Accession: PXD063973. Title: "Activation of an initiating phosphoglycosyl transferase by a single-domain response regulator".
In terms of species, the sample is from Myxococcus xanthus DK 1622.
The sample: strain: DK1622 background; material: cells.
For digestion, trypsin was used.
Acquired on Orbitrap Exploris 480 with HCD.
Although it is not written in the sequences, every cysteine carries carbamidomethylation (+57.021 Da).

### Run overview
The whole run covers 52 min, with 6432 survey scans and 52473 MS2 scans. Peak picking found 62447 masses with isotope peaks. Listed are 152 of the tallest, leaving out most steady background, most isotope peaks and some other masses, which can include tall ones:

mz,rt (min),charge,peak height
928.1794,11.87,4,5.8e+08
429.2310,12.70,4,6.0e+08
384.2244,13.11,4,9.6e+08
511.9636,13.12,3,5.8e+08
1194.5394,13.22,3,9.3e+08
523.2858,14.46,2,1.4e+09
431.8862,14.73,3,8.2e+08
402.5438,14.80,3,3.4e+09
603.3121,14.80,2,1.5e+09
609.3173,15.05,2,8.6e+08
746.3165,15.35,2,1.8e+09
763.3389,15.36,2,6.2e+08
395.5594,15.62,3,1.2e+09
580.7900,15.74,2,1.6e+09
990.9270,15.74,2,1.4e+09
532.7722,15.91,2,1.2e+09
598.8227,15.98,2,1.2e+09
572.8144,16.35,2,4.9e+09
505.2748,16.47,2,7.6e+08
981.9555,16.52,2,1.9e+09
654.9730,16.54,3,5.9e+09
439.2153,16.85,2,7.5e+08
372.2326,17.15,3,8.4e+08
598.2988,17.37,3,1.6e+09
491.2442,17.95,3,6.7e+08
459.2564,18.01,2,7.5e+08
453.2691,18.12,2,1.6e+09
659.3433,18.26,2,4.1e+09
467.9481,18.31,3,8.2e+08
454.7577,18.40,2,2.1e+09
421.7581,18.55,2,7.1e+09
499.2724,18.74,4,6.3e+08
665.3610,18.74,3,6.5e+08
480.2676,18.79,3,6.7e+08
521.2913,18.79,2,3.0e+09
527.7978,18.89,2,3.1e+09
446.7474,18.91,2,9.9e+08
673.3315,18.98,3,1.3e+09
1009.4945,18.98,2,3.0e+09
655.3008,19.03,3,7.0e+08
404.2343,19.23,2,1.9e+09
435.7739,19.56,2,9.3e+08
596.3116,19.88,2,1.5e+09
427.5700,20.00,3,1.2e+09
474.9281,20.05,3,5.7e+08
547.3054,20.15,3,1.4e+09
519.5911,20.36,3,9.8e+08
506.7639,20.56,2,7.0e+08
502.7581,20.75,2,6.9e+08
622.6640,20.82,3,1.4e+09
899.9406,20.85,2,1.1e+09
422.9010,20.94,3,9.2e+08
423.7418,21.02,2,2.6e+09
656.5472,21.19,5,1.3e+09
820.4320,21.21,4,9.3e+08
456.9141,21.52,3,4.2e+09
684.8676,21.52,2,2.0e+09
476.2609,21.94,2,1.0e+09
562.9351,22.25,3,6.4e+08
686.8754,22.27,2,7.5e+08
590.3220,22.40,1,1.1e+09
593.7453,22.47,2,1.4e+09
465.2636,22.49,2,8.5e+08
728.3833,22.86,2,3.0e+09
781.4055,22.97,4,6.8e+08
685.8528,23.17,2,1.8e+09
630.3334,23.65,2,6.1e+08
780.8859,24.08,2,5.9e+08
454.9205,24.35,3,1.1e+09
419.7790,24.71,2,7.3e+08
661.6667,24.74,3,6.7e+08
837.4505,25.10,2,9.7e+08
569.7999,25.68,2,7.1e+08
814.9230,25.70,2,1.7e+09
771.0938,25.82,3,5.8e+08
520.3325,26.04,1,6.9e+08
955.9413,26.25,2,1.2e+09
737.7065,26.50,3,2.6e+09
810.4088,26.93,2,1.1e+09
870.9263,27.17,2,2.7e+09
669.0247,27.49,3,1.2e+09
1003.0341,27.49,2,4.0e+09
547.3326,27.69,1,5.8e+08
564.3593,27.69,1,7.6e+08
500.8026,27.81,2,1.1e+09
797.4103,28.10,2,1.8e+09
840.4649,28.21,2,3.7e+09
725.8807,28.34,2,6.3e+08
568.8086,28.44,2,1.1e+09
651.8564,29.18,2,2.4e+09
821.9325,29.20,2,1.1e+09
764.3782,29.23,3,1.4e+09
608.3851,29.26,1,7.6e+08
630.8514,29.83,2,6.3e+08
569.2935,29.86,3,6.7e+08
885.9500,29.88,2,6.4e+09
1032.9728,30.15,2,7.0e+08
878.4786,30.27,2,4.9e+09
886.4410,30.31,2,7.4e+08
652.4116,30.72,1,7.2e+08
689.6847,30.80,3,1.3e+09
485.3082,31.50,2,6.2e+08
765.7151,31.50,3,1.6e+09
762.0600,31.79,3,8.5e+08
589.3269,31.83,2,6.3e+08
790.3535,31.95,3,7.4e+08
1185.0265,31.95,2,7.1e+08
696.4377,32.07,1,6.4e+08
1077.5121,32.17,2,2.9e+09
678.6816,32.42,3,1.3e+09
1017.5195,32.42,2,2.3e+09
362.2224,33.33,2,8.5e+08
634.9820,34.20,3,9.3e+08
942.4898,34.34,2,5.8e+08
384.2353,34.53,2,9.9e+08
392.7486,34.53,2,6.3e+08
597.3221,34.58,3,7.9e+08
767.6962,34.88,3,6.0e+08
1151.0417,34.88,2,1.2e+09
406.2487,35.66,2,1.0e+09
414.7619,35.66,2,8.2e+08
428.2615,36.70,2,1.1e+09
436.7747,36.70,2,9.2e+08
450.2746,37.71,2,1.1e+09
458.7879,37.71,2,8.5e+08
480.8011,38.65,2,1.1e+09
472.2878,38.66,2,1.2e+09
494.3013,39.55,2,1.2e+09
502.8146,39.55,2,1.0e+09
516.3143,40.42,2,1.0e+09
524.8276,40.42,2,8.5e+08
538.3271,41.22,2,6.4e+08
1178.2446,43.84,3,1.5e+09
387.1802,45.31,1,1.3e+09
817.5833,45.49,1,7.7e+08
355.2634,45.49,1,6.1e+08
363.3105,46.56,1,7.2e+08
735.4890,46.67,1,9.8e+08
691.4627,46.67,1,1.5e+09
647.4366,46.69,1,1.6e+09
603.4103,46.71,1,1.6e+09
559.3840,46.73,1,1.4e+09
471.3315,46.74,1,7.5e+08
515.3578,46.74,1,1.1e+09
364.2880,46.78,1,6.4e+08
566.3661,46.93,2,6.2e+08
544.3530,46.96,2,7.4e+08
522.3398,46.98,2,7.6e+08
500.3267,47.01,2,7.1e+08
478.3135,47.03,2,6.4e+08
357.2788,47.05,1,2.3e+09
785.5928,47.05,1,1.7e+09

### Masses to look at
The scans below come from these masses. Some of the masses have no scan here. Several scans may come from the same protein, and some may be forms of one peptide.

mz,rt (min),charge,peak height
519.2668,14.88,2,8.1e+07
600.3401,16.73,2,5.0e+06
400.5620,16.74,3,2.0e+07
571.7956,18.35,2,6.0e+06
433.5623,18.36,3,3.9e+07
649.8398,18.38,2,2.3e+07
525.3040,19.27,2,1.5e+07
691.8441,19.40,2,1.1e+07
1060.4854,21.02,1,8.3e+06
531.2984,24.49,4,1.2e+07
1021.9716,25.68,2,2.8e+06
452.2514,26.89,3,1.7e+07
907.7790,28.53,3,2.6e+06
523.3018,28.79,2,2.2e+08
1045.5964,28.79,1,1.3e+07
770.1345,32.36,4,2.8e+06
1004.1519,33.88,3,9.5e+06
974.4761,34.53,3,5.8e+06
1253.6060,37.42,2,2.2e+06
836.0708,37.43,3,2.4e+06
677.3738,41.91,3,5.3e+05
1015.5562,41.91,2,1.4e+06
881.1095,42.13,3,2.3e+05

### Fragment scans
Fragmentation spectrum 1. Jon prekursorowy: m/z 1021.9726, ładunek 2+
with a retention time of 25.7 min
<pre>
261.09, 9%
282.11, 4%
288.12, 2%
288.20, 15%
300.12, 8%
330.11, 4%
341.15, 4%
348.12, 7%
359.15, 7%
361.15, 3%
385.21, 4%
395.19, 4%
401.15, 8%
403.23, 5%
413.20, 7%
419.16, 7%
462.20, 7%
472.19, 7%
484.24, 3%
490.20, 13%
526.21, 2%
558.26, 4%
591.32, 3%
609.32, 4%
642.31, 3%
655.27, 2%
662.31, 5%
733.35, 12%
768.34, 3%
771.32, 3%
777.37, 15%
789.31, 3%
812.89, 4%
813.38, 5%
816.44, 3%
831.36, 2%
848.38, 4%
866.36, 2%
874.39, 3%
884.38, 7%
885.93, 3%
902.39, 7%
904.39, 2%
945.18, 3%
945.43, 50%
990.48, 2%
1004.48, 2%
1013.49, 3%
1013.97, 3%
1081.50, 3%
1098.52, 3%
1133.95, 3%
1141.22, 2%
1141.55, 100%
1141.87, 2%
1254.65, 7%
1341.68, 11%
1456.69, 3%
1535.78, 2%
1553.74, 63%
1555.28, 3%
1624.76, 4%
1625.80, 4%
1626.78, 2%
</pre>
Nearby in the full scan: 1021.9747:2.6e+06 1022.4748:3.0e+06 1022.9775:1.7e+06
Ions assigned: 1141.55 y11 | 1553.74 y15 | 945.43 y9 | 288.20 y2 | 777.37 y15++ | 490.20 b5 | 733.35 y7 | 1341.68 y13 | 261.09 b2 | 300.12 int(PDS) | 401.15 b4-H2O | 884.38 b9-H2O | 902.39 b9 | 359.15 int(ESAA) | 462.20 a5 | 413.20 int(PDSL) | 419.16 b4 | 348.12 b3 | 472.19 b5-H2O | 813.38 y16++ M+1 | 403.23 y3 | 662.31 y6 | 558.26 y5-NH3 | 609.32 int(PDSLPV) | 330.11 b3-H2O | 812.89 y16++ | 282.11 int(PDS-H2O) | 848.38 y8 | 1456.69 y14 | 1098.52 b11 | 874.39 a9 | 789.31 b8
Best candidate: MESAAPDSLPVPDASGDDLR
Certainty: 0.99

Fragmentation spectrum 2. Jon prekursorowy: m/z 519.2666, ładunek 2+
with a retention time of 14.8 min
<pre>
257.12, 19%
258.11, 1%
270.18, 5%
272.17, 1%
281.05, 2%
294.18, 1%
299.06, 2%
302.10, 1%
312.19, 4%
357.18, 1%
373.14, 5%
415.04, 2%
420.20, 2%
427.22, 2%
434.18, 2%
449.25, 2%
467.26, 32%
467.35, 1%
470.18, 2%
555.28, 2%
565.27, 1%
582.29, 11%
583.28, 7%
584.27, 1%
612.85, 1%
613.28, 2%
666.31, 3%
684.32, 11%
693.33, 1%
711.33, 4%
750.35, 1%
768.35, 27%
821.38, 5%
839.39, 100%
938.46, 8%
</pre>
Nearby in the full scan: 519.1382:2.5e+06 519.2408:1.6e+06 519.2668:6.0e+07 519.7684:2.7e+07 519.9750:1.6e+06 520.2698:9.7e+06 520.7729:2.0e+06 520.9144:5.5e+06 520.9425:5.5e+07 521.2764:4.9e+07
Ions assigned: no ion series assigned
Best candidate: not identified

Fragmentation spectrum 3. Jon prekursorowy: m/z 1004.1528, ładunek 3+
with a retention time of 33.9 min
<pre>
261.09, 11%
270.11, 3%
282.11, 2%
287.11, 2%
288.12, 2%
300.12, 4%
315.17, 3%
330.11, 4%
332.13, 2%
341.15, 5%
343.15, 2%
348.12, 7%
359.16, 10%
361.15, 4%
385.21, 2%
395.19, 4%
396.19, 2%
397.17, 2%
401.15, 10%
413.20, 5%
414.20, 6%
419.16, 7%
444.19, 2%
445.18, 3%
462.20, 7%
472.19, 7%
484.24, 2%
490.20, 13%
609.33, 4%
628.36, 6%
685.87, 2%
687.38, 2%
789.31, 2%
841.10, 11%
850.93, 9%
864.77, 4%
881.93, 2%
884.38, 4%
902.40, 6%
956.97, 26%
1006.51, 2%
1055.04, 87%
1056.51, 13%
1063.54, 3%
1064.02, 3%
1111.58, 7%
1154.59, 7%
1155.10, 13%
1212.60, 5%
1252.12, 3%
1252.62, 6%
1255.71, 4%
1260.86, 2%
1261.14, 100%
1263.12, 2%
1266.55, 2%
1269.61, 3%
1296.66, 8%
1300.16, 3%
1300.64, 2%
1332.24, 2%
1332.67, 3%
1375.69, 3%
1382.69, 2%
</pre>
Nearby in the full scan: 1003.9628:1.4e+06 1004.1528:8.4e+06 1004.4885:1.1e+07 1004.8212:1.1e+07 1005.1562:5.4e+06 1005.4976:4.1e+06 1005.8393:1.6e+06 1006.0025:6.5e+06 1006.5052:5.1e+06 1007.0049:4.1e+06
Against scan 1, this peptide measures about 967.51 Da heavier. Shared peaks include that scan's b2, b3, b4, b5, b8 and b9. Moved by the same mass, divided by the ion's charge: that scan's y2 to 1255.71 (y11 here), y15++ to 1261.14 (y24++ here), y16++ to 1296.66 (y25++ here).
Ions assigned: 1261.14 y24++ | 1055.04 y20++ | 956.97 y18++ | 1155.10 y22++ | 490.20 b5 | 261.09 b2 | 359.16 int(ESAA) | 401.15 b4-H2O | 850.93 y16++ | 1296.66 y25++ | 462.20 a5 | 472.19 b5-H2O | 348.12 b3 | 419.16 b4 | 1111.58 y21++ | 1252.62 y24-NH3++ | 628.36 y11++ | 902.40 b9 | 1212.60 y23++ | 413.20 int(PDSL) | 884.38 b9-H2O | 300.12 int(PDS) | 1255.71 y11 | 330.11 b3-H2O | 609.33 int(PDSLPV) | 1375.69 y27++ | 270.11 int(ESA-H2O) | 1252.12 y24-H2O++ | 685.87 y12++ | 288.12 int(ESA) | 1006.51 y19++ | 687.38 y6 | 789.31 b8 | 282.11 int(PDS-H2O)
Best candidate: MESAAPDSLPVPDASGDDLRAVEELAQAR
Certainty: 0.99

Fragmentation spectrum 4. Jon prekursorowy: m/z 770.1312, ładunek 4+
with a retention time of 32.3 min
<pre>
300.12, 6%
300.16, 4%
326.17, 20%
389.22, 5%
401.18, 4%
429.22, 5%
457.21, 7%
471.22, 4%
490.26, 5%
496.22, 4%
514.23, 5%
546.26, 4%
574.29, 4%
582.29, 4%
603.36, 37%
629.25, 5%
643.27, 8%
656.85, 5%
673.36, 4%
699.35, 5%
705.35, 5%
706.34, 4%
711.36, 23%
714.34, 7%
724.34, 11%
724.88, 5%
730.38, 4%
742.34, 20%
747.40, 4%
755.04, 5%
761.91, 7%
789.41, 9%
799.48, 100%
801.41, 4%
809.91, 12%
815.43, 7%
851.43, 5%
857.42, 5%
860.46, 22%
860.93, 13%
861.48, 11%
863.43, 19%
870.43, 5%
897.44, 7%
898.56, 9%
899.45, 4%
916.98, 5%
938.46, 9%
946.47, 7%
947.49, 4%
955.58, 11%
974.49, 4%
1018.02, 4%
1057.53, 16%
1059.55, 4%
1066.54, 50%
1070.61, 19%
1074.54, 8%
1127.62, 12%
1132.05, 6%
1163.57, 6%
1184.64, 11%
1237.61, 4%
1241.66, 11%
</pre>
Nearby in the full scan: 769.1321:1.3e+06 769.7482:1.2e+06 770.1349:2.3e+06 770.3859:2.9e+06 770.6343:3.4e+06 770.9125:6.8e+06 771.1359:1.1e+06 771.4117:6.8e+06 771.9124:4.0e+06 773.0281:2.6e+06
Ions assigned: 1066.54 y19++ | 711.36 y19+++ | 326.17 int(PDL) | 863.43 y23+++ | 1057.53 y19-H2O++ | 809.91 y14++ | 861.48 y7 | 457.21 int(PDLM) | 815.43 b7 | 946.47 b8 | 300.12 int(PSD) | 1132.05 y20++ | 916.98 y16++ | 490.26 b4 | 429.22 int(LMPS) | 851.43 y15-H2O++ | 755.04 y20+++ | 389.22 b3 | 673.36 y11++ | 1018.02 y18++ | 801.41 y14-NH3++ | 974.49 y17++ | 1237.61 y22-NH3++
Best candidate: IQFTPDLMPSDITGTDILEEDRTTGRR
Certainty: 0.90

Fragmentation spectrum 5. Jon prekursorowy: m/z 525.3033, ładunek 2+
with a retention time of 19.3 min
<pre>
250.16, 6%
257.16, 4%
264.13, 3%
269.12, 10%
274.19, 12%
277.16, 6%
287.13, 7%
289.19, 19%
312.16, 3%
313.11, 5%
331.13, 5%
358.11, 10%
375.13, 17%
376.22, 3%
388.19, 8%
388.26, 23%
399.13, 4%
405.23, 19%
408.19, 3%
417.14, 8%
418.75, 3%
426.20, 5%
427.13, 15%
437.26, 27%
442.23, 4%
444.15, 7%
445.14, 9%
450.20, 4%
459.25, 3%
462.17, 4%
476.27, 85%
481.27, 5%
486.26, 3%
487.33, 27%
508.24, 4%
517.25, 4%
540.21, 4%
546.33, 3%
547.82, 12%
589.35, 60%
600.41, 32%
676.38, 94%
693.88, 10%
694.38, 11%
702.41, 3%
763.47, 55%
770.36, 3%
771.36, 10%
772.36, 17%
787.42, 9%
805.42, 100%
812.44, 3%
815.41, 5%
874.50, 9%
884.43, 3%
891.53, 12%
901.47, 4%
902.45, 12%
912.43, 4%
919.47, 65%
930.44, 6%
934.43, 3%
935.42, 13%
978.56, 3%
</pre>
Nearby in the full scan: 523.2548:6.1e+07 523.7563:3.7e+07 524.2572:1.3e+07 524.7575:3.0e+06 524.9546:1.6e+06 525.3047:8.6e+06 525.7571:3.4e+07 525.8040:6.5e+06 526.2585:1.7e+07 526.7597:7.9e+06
Ions assigned: 763.47 y7 | 600.41 y6 | 487.33 y5 | 388.26 y4 | 289.19 y3 | 891.53 y8 | 269.12 b3-H2O | 874.50 y8-NH3 | 287.13 b3 | 481.27 y9-NH3++ | 450.20 b4 | 376.22 int(YLV) | 978.56 y9
Best candidate: ASQYLVVAAK
Certainty: 0.99
Probable second peptide in the scan: MNESIAMVR/2 at m/z 525.76, with 274.19 y2 | 375.13 b3 | 405.23 y3 | 462.17 b4 | 476.27 y4 | 589.35 y5 | 676.38 y6 | 805.42 y7 | 919.47 y8

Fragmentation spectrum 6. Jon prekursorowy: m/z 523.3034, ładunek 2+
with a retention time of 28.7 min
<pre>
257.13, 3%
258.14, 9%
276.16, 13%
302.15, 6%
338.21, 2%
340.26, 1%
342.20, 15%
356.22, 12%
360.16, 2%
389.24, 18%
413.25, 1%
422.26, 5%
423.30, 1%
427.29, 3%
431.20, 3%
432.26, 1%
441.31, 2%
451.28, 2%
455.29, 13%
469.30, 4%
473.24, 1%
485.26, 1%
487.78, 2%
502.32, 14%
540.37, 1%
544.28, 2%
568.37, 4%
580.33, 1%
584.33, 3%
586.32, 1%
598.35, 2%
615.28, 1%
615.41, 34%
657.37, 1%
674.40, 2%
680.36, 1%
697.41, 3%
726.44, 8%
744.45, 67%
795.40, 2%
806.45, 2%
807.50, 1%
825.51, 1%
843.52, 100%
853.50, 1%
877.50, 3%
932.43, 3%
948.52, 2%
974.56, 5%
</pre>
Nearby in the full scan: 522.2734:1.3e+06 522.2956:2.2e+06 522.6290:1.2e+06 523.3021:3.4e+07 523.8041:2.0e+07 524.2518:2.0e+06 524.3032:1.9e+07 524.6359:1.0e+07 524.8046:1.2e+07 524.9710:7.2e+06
Ions assigned: 843.52 y7 | 744.45 y6 | 615.41 y5 | 389.24 y3 | 342.20 int(VEL) | 502.32 y4 | 455.29 int(VELL) | 276.16 y2 | 356.22 int(ELL) | 258.14 y2-H2O | 726.44 y6-H2O | 302.15 b3 | 422.26 y7++ | 974.56 y8 | 469.30 int(ELLI) | 431.20 b4 | 487.78 y8++ | 338.21 int(ELL-H2O) | 544.28 b5 | 360.16 int(MVE) | 340.26 int(LLI) | 657.37 b6 | 825.51 y7-H2O | 473.24 int(MVEL)
Best candidate: AMVELLIEK
Certainty: 0.99

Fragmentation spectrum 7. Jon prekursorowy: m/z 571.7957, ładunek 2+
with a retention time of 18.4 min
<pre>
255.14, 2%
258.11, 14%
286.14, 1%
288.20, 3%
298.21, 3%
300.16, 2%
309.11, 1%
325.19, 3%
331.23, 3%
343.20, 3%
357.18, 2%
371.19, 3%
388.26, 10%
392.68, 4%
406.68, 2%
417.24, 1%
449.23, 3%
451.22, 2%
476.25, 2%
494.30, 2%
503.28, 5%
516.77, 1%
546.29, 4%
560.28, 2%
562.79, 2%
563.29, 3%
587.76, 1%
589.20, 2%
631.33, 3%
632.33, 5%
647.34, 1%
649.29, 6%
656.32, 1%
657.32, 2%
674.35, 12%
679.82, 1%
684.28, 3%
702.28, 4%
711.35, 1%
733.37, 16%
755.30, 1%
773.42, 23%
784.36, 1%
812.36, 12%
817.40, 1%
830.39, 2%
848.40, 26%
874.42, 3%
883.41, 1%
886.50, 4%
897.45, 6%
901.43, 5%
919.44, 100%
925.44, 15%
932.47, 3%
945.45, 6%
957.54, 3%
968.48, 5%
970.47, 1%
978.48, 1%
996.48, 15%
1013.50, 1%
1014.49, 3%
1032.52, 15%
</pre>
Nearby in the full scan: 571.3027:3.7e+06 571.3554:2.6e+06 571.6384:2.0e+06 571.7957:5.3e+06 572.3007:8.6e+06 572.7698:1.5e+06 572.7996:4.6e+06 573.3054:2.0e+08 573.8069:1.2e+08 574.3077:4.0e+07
Ions assigned: 996.48 b8 | 925.44 b7 | 812.36 b6 | 897.45 a7 | 649.29 b5 | 968.48 a8 | 331.23 y3 | 563.29 prec-H2O++ M+1 | 562.79 prec-H2O++ | 406.68 b6++ | 494.30 y4 | 784.36 a6
Best candidate: FSREEYLAK
Certainty: 0.95

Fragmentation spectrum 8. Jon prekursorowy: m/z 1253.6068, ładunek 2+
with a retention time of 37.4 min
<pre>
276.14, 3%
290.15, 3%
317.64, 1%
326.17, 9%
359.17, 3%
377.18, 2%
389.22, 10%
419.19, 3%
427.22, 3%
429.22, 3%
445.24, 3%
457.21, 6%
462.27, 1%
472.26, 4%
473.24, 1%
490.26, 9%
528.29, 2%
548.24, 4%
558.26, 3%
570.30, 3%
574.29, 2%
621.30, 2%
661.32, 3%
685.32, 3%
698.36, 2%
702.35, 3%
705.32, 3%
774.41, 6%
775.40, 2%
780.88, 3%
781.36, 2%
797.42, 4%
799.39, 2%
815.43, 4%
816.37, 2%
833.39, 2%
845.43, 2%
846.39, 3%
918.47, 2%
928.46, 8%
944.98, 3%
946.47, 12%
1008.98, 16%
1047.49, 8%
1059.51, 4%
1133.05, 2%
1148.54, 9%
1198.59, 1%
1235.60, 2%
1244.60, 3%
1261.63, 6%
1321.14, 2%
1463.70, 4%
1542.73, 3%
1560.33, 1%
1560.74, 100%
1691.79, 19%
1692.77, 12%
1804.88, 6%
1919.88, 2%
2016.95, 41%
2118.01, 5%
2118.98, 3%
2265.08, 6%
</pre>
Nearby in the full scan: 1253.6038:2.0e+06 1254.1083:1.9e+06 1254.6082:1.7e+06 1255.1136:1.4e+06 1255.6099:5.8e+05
Compared with scan 4, this peptide measures about 571.30 Da lighter. The peaks in common include scan 4's b3, b4, b7 and b8. Shifted by that mass, divided by the ion's charge: that scan's y19++ to 780.88 (y14++ here), y20++ to 846.39 (y15++ here).
Ions assigned: 1560.74 y14 | 2016.95 y18 | 1691.79 y15 | 1008.98 y18++ | 946.47 b8 | 389.22 b3 | 326.17 int(PDL) | 490.26 b4 | 1148.54 y10 | 1047.49 y9 | 928.46 b8-H2O | 1261.63 y11 | 774.41 y6 | 1804.88 y16 | 457.21 int(PDLM) | 2265.08 y20 | 2118.01 y19 | 1463.70 y13 | 472.26 b4-H2O | 815.43 b7 | 1059.51 y19++ | 797.42 b7-H2O | 548.24 y4 | 661.32 y5 | 1244.60 prec-H2O++ | 846.39 y15++ | 419.19 y3 | 429.22 int(LMPS) | 276.14 int(QF) | 1542.73 y14-H2O | 702.35 b6 | 780.88 y14++ | 570.30 b5-NH3 | 290.15 y2 | 685.32 b6-NH3 | 427.22 int(TPDL) | 359.17 int(QFT-H2O) | 1919.88 y17 | 377.18 int(QFT) | 1133.05 y20++ | 473.24 b4-NH3 | 462.27 a4
Best candidate: IQFTPDLMPSDITGTDILEEDR
Certainty: 0.99

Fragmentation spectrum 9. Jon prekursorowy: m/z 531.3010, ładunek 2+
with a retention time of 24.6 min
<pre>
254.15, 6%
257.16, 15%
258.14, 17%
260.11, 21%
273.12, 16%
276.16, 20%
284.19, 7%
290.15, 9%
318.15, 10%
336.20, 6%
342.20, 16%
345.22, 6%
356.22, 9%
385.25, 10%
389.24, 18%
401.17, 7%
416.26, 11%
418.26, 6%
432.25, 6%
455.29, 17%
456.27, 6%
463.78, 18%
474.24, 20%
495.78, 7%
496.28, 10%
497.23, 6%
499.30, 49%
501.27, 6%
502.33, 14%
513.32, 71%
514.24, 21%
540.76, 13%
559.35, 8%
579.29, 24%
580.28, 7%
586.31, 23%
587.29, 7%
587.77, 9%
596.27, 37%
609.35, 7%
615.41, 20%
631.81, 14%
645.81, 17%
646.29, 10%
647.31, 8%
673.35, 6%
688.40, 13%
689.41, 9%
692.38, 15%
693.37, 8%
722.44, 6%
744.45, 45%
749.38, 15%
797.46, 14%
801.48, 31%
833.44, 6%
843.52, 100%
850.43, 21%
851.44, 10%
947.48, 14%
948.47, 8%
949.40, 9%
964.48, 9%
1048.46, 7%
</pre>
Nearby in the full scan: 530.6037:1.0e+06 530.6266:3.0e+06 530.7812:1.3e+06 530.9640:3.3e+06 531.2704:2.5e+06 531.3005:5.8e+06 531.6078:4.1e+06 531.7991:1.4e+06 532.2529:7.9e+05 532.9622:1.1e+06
Compared with scan 6, this peptide measures about 16.00 Da heavier. Recurring here: that scan's y2, y3, y4, y5, y6 and y7. Moved by the same mass, divided by the ion's charge: scan 6's b3 to 318.15, b6 to 673.35, y8++ to 495.78.
Ions assigned: 843.52 y7 | 499.30 prec-CH4SO++ | 744.45 y6 | 615.41 y5 | 276.16 y2 | 389.24 y3 | 463.78 y8-CH4SO++ | 455.29 int(VELL) | 258.14 y2-H2O | 342.20 int(VEL) | 502.33 y4 | 318.15 b3 | 356.22 int(ELL) | 495.78 y8++ | 673.35 b6 | 254.15 b3-CH4SO
Best candidate: AM(ox)VELLIEK
Certainty: 0.99
Probable second peptide in the scan: HVVENLTGNLPALGR/3 at m/z 530.63, with 416.26 y4 | 513.32 y5 | 579.29 b5 | 797.46 y8 | 964.48 b9

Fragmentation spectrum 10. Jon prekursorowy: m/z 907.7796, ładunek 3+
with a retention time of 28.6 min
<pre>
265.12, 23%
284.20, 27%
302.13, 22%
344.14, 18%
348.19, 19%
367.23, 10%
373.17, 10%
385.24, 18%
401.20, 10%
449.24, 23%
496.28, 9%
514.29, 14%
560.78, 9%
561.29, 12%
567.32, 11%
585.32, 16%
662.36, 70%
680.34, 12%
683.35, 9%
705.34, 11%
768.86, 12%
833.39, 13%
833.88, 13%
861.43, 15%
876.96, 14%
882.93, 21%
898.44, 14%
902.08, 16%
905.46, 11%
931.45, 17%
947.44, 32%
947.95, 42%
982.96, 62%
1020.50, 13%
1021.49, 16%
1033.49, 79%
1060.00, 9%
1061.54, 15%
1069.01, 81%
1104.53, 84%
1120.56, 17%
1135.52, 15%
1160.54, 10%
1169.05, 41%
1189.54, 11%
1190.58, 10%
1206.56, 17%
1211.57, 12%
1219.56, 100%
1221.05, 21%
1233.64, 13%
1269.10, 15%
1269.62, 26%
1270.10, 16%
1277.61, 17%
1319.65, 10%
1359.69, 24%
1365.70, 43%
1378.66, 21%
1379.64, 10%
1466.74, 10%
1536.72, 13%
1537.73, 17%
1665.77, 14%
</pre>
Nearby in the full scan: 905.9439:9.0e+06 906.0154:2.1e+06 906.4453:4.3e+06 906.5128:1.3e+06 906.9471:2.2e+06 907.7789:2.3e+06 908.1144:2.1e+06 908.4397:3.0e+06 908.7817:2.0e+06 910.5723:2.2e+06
Ions assigned: 1219.56 y24++ | 1104.53 y22++ | 1069.01 y21++ | 1033.49 y20++ | 662.36 y6 | 982.96 y19++ | 947.95 y18++ M+1 | 1169.05 y23++ | 947.44 y18++ | 284.20 b3 | 302.13 int(TEA) | 1378.66 y13 | 882.93 y17++ | 385.24 b4 | 1206.56 y11 | 1277.61 y12 | 1537.73 y15 M+1 | 1021.49 b21-H2O++ | 585.32 b6 | 1135.52 y10 | 1269.10 y25++ | 1665.77 y16 | 514.29 b5 | 833.39 y16++ | 1020.50 y9 | 1536.72 y15 | 768.86 y15++ | 567.32 b6-H2O | 1189.54 y11-NH3 | 401.20 int(VTEA) | 373.17 int(TEAA) | 367.23 b4-H2O | 1160.54 y23-NH3++ | 1060.00 y21-H2O++ | 496.28 b5-H2O
Best candidate: ALVTEAATAEVESATAADDKDPFATAR
Certainty: 0.99

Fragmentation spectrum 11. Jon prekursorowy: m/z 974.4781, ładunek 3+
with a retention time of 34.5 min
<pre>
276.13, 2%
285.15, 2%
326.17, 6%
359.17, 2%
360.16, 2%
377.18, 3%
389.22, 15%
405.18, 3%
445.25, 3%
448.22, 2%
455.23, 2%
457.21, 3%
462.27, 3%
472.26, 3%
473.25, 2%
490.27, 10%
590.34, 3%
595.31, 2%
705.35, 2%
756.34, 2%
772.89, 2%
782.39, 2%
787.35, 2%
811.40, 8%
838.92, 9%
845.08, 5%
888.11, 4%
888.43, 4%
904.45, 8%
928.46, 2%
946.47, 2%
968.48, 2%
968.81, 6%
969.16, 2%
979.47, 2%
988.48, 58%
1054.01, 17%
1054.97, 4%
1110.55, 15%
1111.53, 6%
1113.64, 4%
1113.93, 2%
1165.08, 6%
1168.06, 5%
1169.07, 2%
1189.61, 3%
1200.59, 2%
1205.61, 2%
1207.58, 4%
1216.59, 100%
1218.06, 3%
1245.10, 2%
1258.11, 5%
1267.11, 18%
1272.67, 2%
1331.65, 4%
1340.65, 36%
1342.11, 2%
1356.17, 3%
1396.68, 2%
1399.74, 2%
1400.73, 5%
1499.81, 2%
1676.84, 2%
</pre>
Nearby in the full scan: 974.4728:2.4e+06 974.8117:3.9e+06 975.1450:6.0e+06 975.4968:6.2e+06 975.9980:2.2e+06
Compared with scan 4, this peptide measures about 156.08 Da lighter. Recurring here: that scan's b3, b4 and b8. Shifted by that mass, divided by the ion's charge: that scan's y11++ to 595.31 (y10++ here), y16++ to 838.92 (y15++ here), y19++ to 988.48 (y18++ here), y20++ to 1054.01 (y19++ here).
Ions assigned: 1216.59 y22++ | 988.48 y18++ | 1340.65 y24++ | 1267.11 y23++ | 1054.01 y19++ | 1110.55 y20++ | 389.22 b3 | 490.27 b4 | 838.92 y15++ | 968.81 prec-NH3+++ | 326.17 int(PDL) | 1168.06 y21++ | 1258.11 y23-H2O++ | 845.08 y23+++ | 1207.58 y22-H2O++ | 1331.65 y24-H2O++ | 1189.61 y10 | 590.34 y5 | 472.26 b4-H2O | 377.18 int(QFT) | 457.21 int(PDLM) | 462.27 a4 | 968.48 prec-H2O+++ | 276.13 int(QF) | 1676.84 y15 | 946.47 b8 | 782.39 y14++ | 928.46 b8-H2O | 473.25 b4-NH3 | 705.35 y6 | 360.16 int(DLM) | 979.47 y18-H2O++ | 359.17 int(QFT-H2O) | 595.31 y10++
Best candidate: IQFTPDLMPSDITGTDILEEDRTTGR
Certainty: 0.90

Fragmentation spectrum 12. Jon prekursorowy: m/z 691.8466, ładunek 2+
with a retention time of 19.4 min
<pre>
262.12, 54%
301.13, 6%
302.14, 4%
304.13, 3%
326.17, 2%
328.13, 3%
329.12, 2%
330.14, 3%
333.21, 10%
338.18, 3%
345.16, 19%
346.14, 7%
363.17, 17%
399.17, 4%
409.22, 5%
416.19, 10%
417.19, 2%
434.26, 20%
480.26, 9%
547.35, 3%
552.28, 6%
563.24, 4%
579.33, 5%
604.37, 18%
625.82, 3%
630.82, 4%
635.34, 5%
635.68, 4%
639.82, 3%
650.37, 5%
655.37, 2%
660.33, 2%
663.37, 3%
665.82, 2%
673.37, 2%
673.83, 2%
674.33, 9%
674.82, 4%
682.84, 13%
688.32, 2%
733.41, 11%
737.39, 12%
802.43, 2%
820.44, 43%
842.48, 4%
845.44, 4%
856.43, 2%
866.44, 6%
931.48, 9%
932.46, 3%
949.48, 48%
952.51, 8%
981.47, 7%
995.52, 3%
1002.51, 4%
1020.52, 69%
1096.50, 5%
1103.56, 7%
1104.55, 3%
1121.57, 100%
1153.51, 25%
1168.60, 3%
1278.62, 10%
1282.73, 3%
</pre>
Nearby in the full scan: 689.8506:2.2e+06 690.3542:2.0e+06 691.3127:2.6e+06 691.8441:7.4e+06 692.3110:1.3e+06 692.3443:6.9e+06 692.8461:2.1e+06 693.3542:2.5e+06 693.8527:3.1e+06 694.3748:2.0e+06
Ions assigned: 1121.57 y11 | 1020.52 y10 | 262.12 b2 | 949.48 y9 | 820.44 y8 | 434.26 y4 | 345.16 b3-H2O | 604.37 y6 | 363.17 b3 | 682.84 prec-H2O++ | 733.41 y7 | 416.19 b4-H2O | 333.21 y3 | 931.48 y9-H2O | 1103.56 y11-H2O | 346.14 b3-NH3 | 552.28 y11-H2O++ | 1002.51 y10-H2O | 563.24 b5 | 932.46 y9-NH3 | 625.82 y12-H2O++ | 547.35 y5 | 802.43 y8-H2O
Best candidate: NFTAESEGITSVK
Certainty: 0.99

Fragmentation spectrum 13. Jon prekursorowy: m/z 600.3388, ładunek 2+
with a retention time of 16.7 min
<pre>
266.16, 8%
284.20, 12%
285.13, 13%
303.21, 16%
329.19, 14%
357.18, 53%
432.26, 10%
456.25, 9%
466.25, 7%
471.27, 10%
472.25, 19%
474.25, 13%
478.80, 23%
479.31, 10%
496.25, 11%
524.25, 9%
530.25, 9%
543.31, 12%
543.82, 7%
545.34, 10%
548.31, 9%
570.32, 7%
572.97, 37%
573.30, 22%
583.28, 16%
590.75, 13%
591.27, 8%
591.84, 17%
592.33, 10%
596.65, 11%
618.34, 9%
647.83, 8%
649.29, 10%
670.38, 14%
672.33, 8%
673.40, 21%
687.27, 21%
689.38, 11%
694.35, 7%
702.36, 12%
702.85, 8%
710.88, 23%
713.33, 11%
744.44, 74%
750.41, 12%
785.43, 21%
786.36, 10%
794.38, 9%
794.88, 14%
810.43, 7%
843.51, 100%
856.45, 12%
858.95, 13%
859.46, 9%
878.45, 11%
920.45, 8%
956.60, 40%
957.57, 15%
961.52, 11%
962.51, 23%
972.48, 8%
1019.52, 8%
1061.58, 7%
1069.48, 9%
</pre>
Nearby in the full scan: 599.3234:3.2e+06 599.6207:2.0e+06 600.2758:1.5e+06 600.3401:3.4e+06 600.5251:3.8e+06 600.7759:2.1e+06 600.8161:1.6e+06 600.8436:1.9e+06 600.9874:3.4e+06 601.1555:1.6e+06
Ions assigned: 843.51 y7 | 744.44 y6 | 357.18 b3 | 956.60 y8 | 478.80 y8++ | 673.40 y5 | 591.84 prec-NH3++ | 303.21 y2 | 750.41 b7-H2O | 284.20 int(IVA) | 545.34 y4 | 432.26 y3 | 456.25 b4
Best candidate: NEIVAQIEKR
Certainty: 0.99

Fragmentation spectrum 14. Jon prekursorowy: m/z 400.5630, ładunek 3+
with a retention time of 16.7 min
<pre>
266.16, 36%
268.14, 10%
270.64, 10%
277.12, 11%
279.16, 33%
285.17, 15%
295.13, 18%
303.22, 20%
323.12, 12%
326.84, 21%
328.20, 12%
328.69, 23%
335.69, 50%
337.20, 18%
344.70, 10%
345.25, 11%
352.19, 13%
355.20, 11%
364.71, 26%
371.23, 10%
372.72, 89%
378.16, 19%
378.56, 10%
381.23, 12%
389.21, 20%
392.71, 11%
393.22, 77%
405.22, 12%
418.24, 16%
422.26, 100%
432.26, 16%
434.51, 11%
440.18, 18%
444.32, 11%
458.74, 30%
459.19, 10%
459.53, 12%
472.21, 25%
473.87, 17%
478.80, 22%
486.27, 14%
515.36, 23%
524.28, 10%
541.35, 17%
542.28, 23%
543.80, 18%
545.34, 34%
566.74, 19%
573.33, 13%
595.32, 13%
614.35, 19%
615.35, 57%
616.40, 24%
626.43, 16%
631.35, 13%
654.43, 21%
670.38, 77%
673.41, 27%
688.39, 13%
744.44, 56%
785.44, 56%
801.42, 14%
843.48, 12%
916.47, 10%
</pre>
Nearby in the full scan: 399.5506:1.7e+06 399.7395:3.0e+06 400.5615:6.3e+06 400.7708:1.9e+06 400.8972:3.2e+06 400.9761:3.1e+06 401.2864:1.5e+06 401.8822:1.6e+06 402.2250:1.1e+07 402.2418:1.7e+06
Same neutral mass as scan 13, at another charge and at about the same time. The peaks in common include that scan's y2, y3, y4, y5, y6 and y8++.
Ions assigned: 422.26 y7++ | 372.72 y6++ | 744.44 y6 | 545.34 y4 | 673.41 y5 | 328.69 y5-NH3++ | 478.80 y8++ | 303.22 y2 | 337.20 y5++ | 432.26 y3 | 328.20 y5-H2O++ | 371.23 int(IEK)
Best candidate: NEIVAQIEKR
Certainty: 0.99
Probable second peptide in the scan: GGKDNITAVVVK/3 at m/z 400.90, with 345.25 y3 | 444.32 y4 | 472.21 b5 | 515.36 y5

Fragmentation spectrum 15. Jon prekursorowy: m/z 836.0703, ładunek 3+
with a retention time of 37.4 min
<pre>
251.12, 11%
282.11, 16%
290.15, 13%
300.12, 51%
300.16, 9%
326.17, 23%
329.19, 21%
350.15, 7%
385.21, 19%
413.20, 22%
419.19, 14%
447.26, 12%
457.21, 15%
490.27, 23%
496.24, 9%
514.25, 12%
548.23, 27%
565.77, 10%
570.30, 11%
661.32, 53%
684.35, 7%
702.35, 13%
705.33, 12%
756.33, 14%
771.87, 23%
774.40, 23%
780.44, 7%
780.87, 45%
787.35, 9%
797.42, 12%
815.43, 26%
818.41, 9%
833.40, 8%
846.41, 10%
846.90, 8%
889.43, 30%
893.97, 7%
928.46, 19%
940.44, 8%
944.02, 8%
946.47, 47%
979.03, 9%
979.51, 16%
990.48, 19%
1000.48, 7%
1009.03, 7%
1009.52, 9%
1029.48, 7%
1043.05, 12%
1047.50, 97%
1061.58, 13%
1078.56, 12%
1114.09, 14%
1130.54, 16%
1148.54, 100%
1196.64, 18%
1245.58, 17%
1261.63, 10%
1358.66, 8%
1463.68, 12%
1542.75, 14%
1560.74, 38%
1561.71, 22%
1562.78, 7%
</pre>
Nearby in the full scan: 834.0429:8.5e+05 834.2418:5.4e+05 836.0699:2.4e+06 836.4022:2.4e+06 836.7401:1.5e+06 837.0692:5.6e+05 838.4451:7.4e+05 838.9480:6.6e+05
Same neutral mass as scan 8, in a different charge state and at about the same time. Recurring here: scan 8's y5, y6, y9, y10, y11, y13, y14 and y14++.
Ions assigned: 1148.54 y10 | 1047.50 y9 | 661.32 y5 | 300.12 int(PSD) | 946.47 b8 | 780.87 y14++ | 1560.74 y14 | 889.43 y7 | 548.23 y4 | 815.43 b7 | 774.40 y6 | 771.87 y14-H2O++ | 326.17 int(PDL) | 490.27 b4 | 413.20 int(PSDI) | 928.46 b8-H2O | 990.48 y8 | 1245.58 b11 | 282.11 int(PSD-H2O) | 457.21 int(PDLM) | 419.19 y3 | 290.15 y2 | 702.35 b6 | 514.25 int(PSDIT) | 797.42 b7-H2O | 1463.68 y13 | 1261.63 y11 | 565.77 y10-H2O++ | 1358.66 b12 | 1029.48 y9-H2O
Best candidate: IQFTPDLMPSDITGTDILEEDR
Certainty: 0.99

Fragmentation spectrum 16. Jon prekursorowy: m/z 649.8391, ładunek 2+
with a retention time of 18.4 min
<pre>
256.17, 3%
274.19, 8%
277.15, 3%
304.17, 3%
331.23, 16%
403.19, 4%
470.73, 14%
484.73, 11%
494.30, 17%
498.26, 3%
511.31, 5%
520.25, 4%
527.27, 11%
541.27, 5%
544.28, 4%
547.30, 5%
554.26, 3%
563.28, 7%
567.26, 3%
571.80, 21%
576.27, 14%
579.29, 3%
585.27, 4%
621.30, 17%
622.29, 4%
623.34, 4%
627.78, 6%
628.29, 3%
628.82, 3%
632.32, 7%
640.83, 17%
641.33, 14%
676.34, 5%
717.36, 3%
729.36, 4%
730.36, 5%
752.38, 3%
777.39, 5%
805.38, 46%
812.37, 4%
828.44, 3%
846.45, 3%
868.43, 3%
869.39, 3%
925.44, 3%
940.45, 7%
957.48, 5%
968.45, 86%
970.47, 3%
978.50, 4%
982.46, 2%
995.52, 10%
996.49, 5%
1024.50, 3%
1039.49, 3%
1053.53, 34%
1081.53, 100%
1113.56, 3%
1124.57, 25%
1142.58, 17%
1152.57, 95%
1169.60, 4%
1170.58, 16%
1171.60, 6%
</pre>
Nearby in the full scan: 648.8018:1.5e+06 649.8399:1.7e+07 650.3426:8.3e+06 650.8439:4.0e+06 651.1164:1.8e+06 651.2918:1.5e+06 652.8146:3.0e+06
Compared with scan 7, this peptide measures about 156.09 Da heavier. Shared peaks include that scan's y3 and y4. Shifted by that mass, divided by the ion's charge: that scan's b5 to 805.38 (b7 here), b6 to 968.45 (b8 here), b6++ to 484.73 (b8++ here), b7 to 1081.53 (b9 here), b8 to 1152.57 (b10 here).
Ions assigned: 1081.53 b9 | 1152.57 b10 | 968.45 b8 | 805.38 b7 | 1053.53 a9 | 1124.57 y9-H2O | 571.80 y9++ | 1142.58 y9 | 640.83 prec-H2O++ | 494.30 y4 | 331.23 y3 | 641.33 prec-NH3++ | 484.73 b8++ | 995.52 y8 | 940.45 a8 | 563.28 y9-NH3++ | 541.27 b9++ | 676.34 b6 | 547.30 b5 | 777.39 a7 | 623.34 y5 | 403.19 b7++ | 520.25 int(FSRE) | 498.26 y8++ | 752.38 y6 | 277.15 int(YL) | 304.17 b3
Best candidate: GVFSREEYLAK
Certainty: 0.99

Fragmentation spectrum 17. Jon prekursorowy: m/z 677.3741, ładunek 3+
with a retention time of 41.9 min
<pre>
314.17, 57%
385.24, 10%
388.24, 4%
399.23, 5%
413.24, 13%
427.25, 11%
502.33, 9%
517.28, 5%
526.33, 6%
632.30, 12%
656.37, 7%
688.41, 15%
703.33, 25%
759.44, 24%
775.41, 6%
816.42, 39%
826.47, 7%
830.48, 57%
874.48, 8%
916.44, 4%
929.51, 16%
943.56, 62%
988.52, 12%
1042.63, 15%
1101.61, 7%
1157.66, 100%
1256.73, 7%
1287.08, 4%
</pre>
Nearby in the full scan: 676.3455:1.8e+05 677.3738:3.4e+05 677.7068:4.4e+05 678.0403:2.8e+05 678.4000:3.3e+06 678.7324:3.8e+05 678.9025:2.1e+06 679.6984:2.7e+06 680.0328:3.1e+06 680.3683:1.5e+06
Ions assigned: 816.42 y7 | 703.33 y6 | 929.51 y8 | 413.24 int(ILAD) | 632.30 y5 | 988.52 b9 | 874.48 b8 | 656.37 b6 | 1101.61 b10 | 517.28 y4 | 388.24 y3
Best candidate: FLQGPLFANIILADEVNR
Certainty: 0.99

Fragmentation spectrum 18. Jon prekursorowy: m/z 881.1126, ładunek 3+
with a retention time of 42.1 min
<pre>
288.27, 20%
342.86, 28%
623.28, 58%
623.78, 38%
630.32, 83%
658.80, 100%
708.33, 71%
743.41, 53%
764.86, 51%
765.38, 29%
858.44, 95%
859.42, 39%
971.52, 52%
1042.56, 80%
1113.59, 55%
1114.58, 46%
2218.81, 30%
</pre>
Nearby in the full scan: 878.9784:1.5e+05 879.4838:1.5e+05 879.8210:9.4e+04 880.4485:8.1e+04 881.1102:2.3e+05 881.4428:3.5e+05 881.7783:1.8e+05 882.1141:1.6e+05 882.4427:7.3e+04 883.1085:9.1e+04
Ions assigned: 658.80 b13++ | 858.44 y8 | 630.32 y6 | 1042.56 y10 | 708.33 b14++ | 623.28 b12++ | 1113.59 y11 | 743.41 y7 | 971.52 y9 | 764.86 b15++
Best candidate: EAGACKDEALAEAVLAALDLPATDAR
Certainty: 0.90

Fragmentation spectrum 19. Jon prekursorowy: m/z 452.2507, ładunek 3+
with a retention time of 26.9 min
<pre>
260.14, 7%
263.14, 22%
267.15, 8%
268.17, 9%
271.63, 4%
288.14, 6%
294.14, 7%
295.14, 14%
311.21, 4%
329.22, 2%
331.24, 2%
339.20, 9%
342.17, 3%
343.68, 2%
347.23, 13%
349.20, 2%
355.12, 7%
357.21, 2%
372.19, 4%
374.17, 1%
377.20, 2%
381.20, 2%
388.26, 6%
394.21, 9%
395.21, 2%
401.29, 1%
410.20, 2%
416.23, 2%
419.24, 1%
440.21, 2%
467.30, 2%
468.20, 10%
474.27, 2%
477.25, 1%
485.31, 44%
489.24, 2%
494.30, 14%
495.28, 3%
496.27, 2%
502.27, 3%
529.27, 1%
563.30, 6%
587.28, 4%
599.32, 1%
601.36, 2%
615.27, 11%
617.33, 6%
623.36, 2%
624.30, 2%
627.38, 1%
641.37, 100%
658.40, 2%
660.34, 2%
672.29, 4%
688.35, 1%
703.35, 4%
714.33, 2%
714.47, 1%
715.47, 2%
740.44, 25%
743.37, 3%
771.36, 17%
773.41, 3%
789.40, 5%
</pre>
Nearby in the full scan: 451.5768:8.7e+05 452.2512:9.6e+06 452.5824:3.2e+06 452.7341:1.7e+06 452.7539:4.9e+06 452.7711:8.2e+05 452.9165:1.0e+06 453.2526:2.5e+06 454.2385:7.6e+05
Ions assigned: 485.31 y5 | 771.36 b7 | 615.27 b5 | 468.20 b4 | 339.20 int(PGLA) | 268.17 int(PGL) | 355.12 b3 | 388.26 y4 | 587.28 a5 | 743.37 a7 | 331.24 y3 | 440.21 a4 | 714.33 b6
Best candidate: GHCLFVGVPGLAK
Certainty: 0.90
Probable second peptide in the scan: YVFFVTK/2 at m/z 452.25, with 263.14 b2 | 347.23 y3 | 494.30 y4 | 641.37 y5 | 740.44 y6

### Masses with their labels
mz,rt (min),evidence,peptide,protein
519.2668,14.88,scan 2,unknown,-
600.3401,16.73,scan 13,NEIVAQIEKR,"ATPase, AAA family (Q1CXZ5)"
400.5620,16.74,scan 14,NEIVAQIEKR,"ATPase, AAA family (Q1CXZ5)"
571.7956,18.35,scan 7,FSREEYLAK,"General secretion pathway protein E, N-terminal domain protein (Q1D3E0)"
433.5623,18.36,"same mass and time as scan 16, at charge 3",GVFSREEYLAK,"General secretion pathway protein E, N-terminal domain protein (Q1D3E0)"
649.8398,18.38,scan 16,GVFSREEYLAK,"General secretion pathway protein E, N-terminal domain protein (Q1D3E0)"
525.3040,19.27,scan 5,ASQYLVVAAK,"ATPase, AAA family (Q1CXZ5)"
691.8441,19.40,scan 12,NFTAESEGITSVK,"ATPase, AAA family (Q1CXZ5)"
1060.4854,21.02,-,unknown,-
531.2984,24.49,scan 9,AM(ox)VELLIEK,"General secretion pathway protein E, N-terminal domain protein (Q1D3E0)"
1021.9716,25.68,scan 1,MESAAPDSLPVPDASGDDLR,"ATPase, AAA family (Q1CXZ5)"
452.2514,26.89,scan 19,GHCLFVGVPGLAK,"ATPase, AAA family (Q1CXZ5)"
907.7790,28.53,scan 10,ALVTEAATAEVESATAADDKDPFATAR,Lipoprotein (Q1D4R6)
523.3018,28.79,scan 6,AMVELLIEK,"General secretion pathway protein E, N-terminal domain protein (Q1D3E0)"
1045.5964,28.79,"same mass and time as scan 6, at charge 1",AMVELLIEK,"General secretion pathway protein E, N-terminal domain protein (Q1D3E0)"
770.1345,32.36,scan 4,IQFTPDLMPSDITGTDILEEDRTTGRR,"ATPase, AAA family (Q1CXZ5)"
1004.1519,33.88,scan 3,MESAAPDSLPVPDASGDDLRAVEELAQAR,"ATPase, AAA family (Q1CXZ5)"
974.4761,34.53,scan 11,IQFTPDLMPSDITGTDILEEDRTTGR,"ATPase, AAA family (Q1CXZ5)"
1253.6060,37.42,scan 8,IQFTPDLMPSDITGTDILEEDR,"ATPase, AAA family (Q1CXZ5)"
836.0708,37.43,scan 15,IQFTPDLMPSDITGTDILEEDR,"ATPase, AAA family (Q1CXZ5)"
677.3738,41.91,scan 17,FLQGPLFANIILADEVNR,"ATPase, AAA family (Q1CXZ5)"
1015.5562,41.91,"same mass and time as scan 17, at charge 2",FLQGPLFANIILADEVNR,"ATPase, AAA family (Q1CXZ5)"
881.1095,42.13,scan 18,EAGACKDEALAEAVLAALDLPATDAR,Lipoprotein (Q1D4R6)

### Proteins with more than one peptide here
- Scans 1, 3, 4, 5, 8, 11, 12, 13, 14, 15, 17 and 19: 10 peptides of ATPase, AAA family (MXAN_6610, Q1CXZ5). These scans cover residues 1-39, 58-70, 88-114, 118-135, 279-288 and 319-331 of its 342 residues.
- Scans 6, 7, 9 and 16: 3 peptides of General secretion pathway protein E, N-terminal domain protein (MXAN_4667, Q1D3E0). These scans cover residues 229-248 of its 251 residues.
- Scans 10 and 18: 2 peptides of Lipoprotein (MXAN_4182, Q1D4R6). These scans cover residues 58-84 and 170-195 of its 253 residues.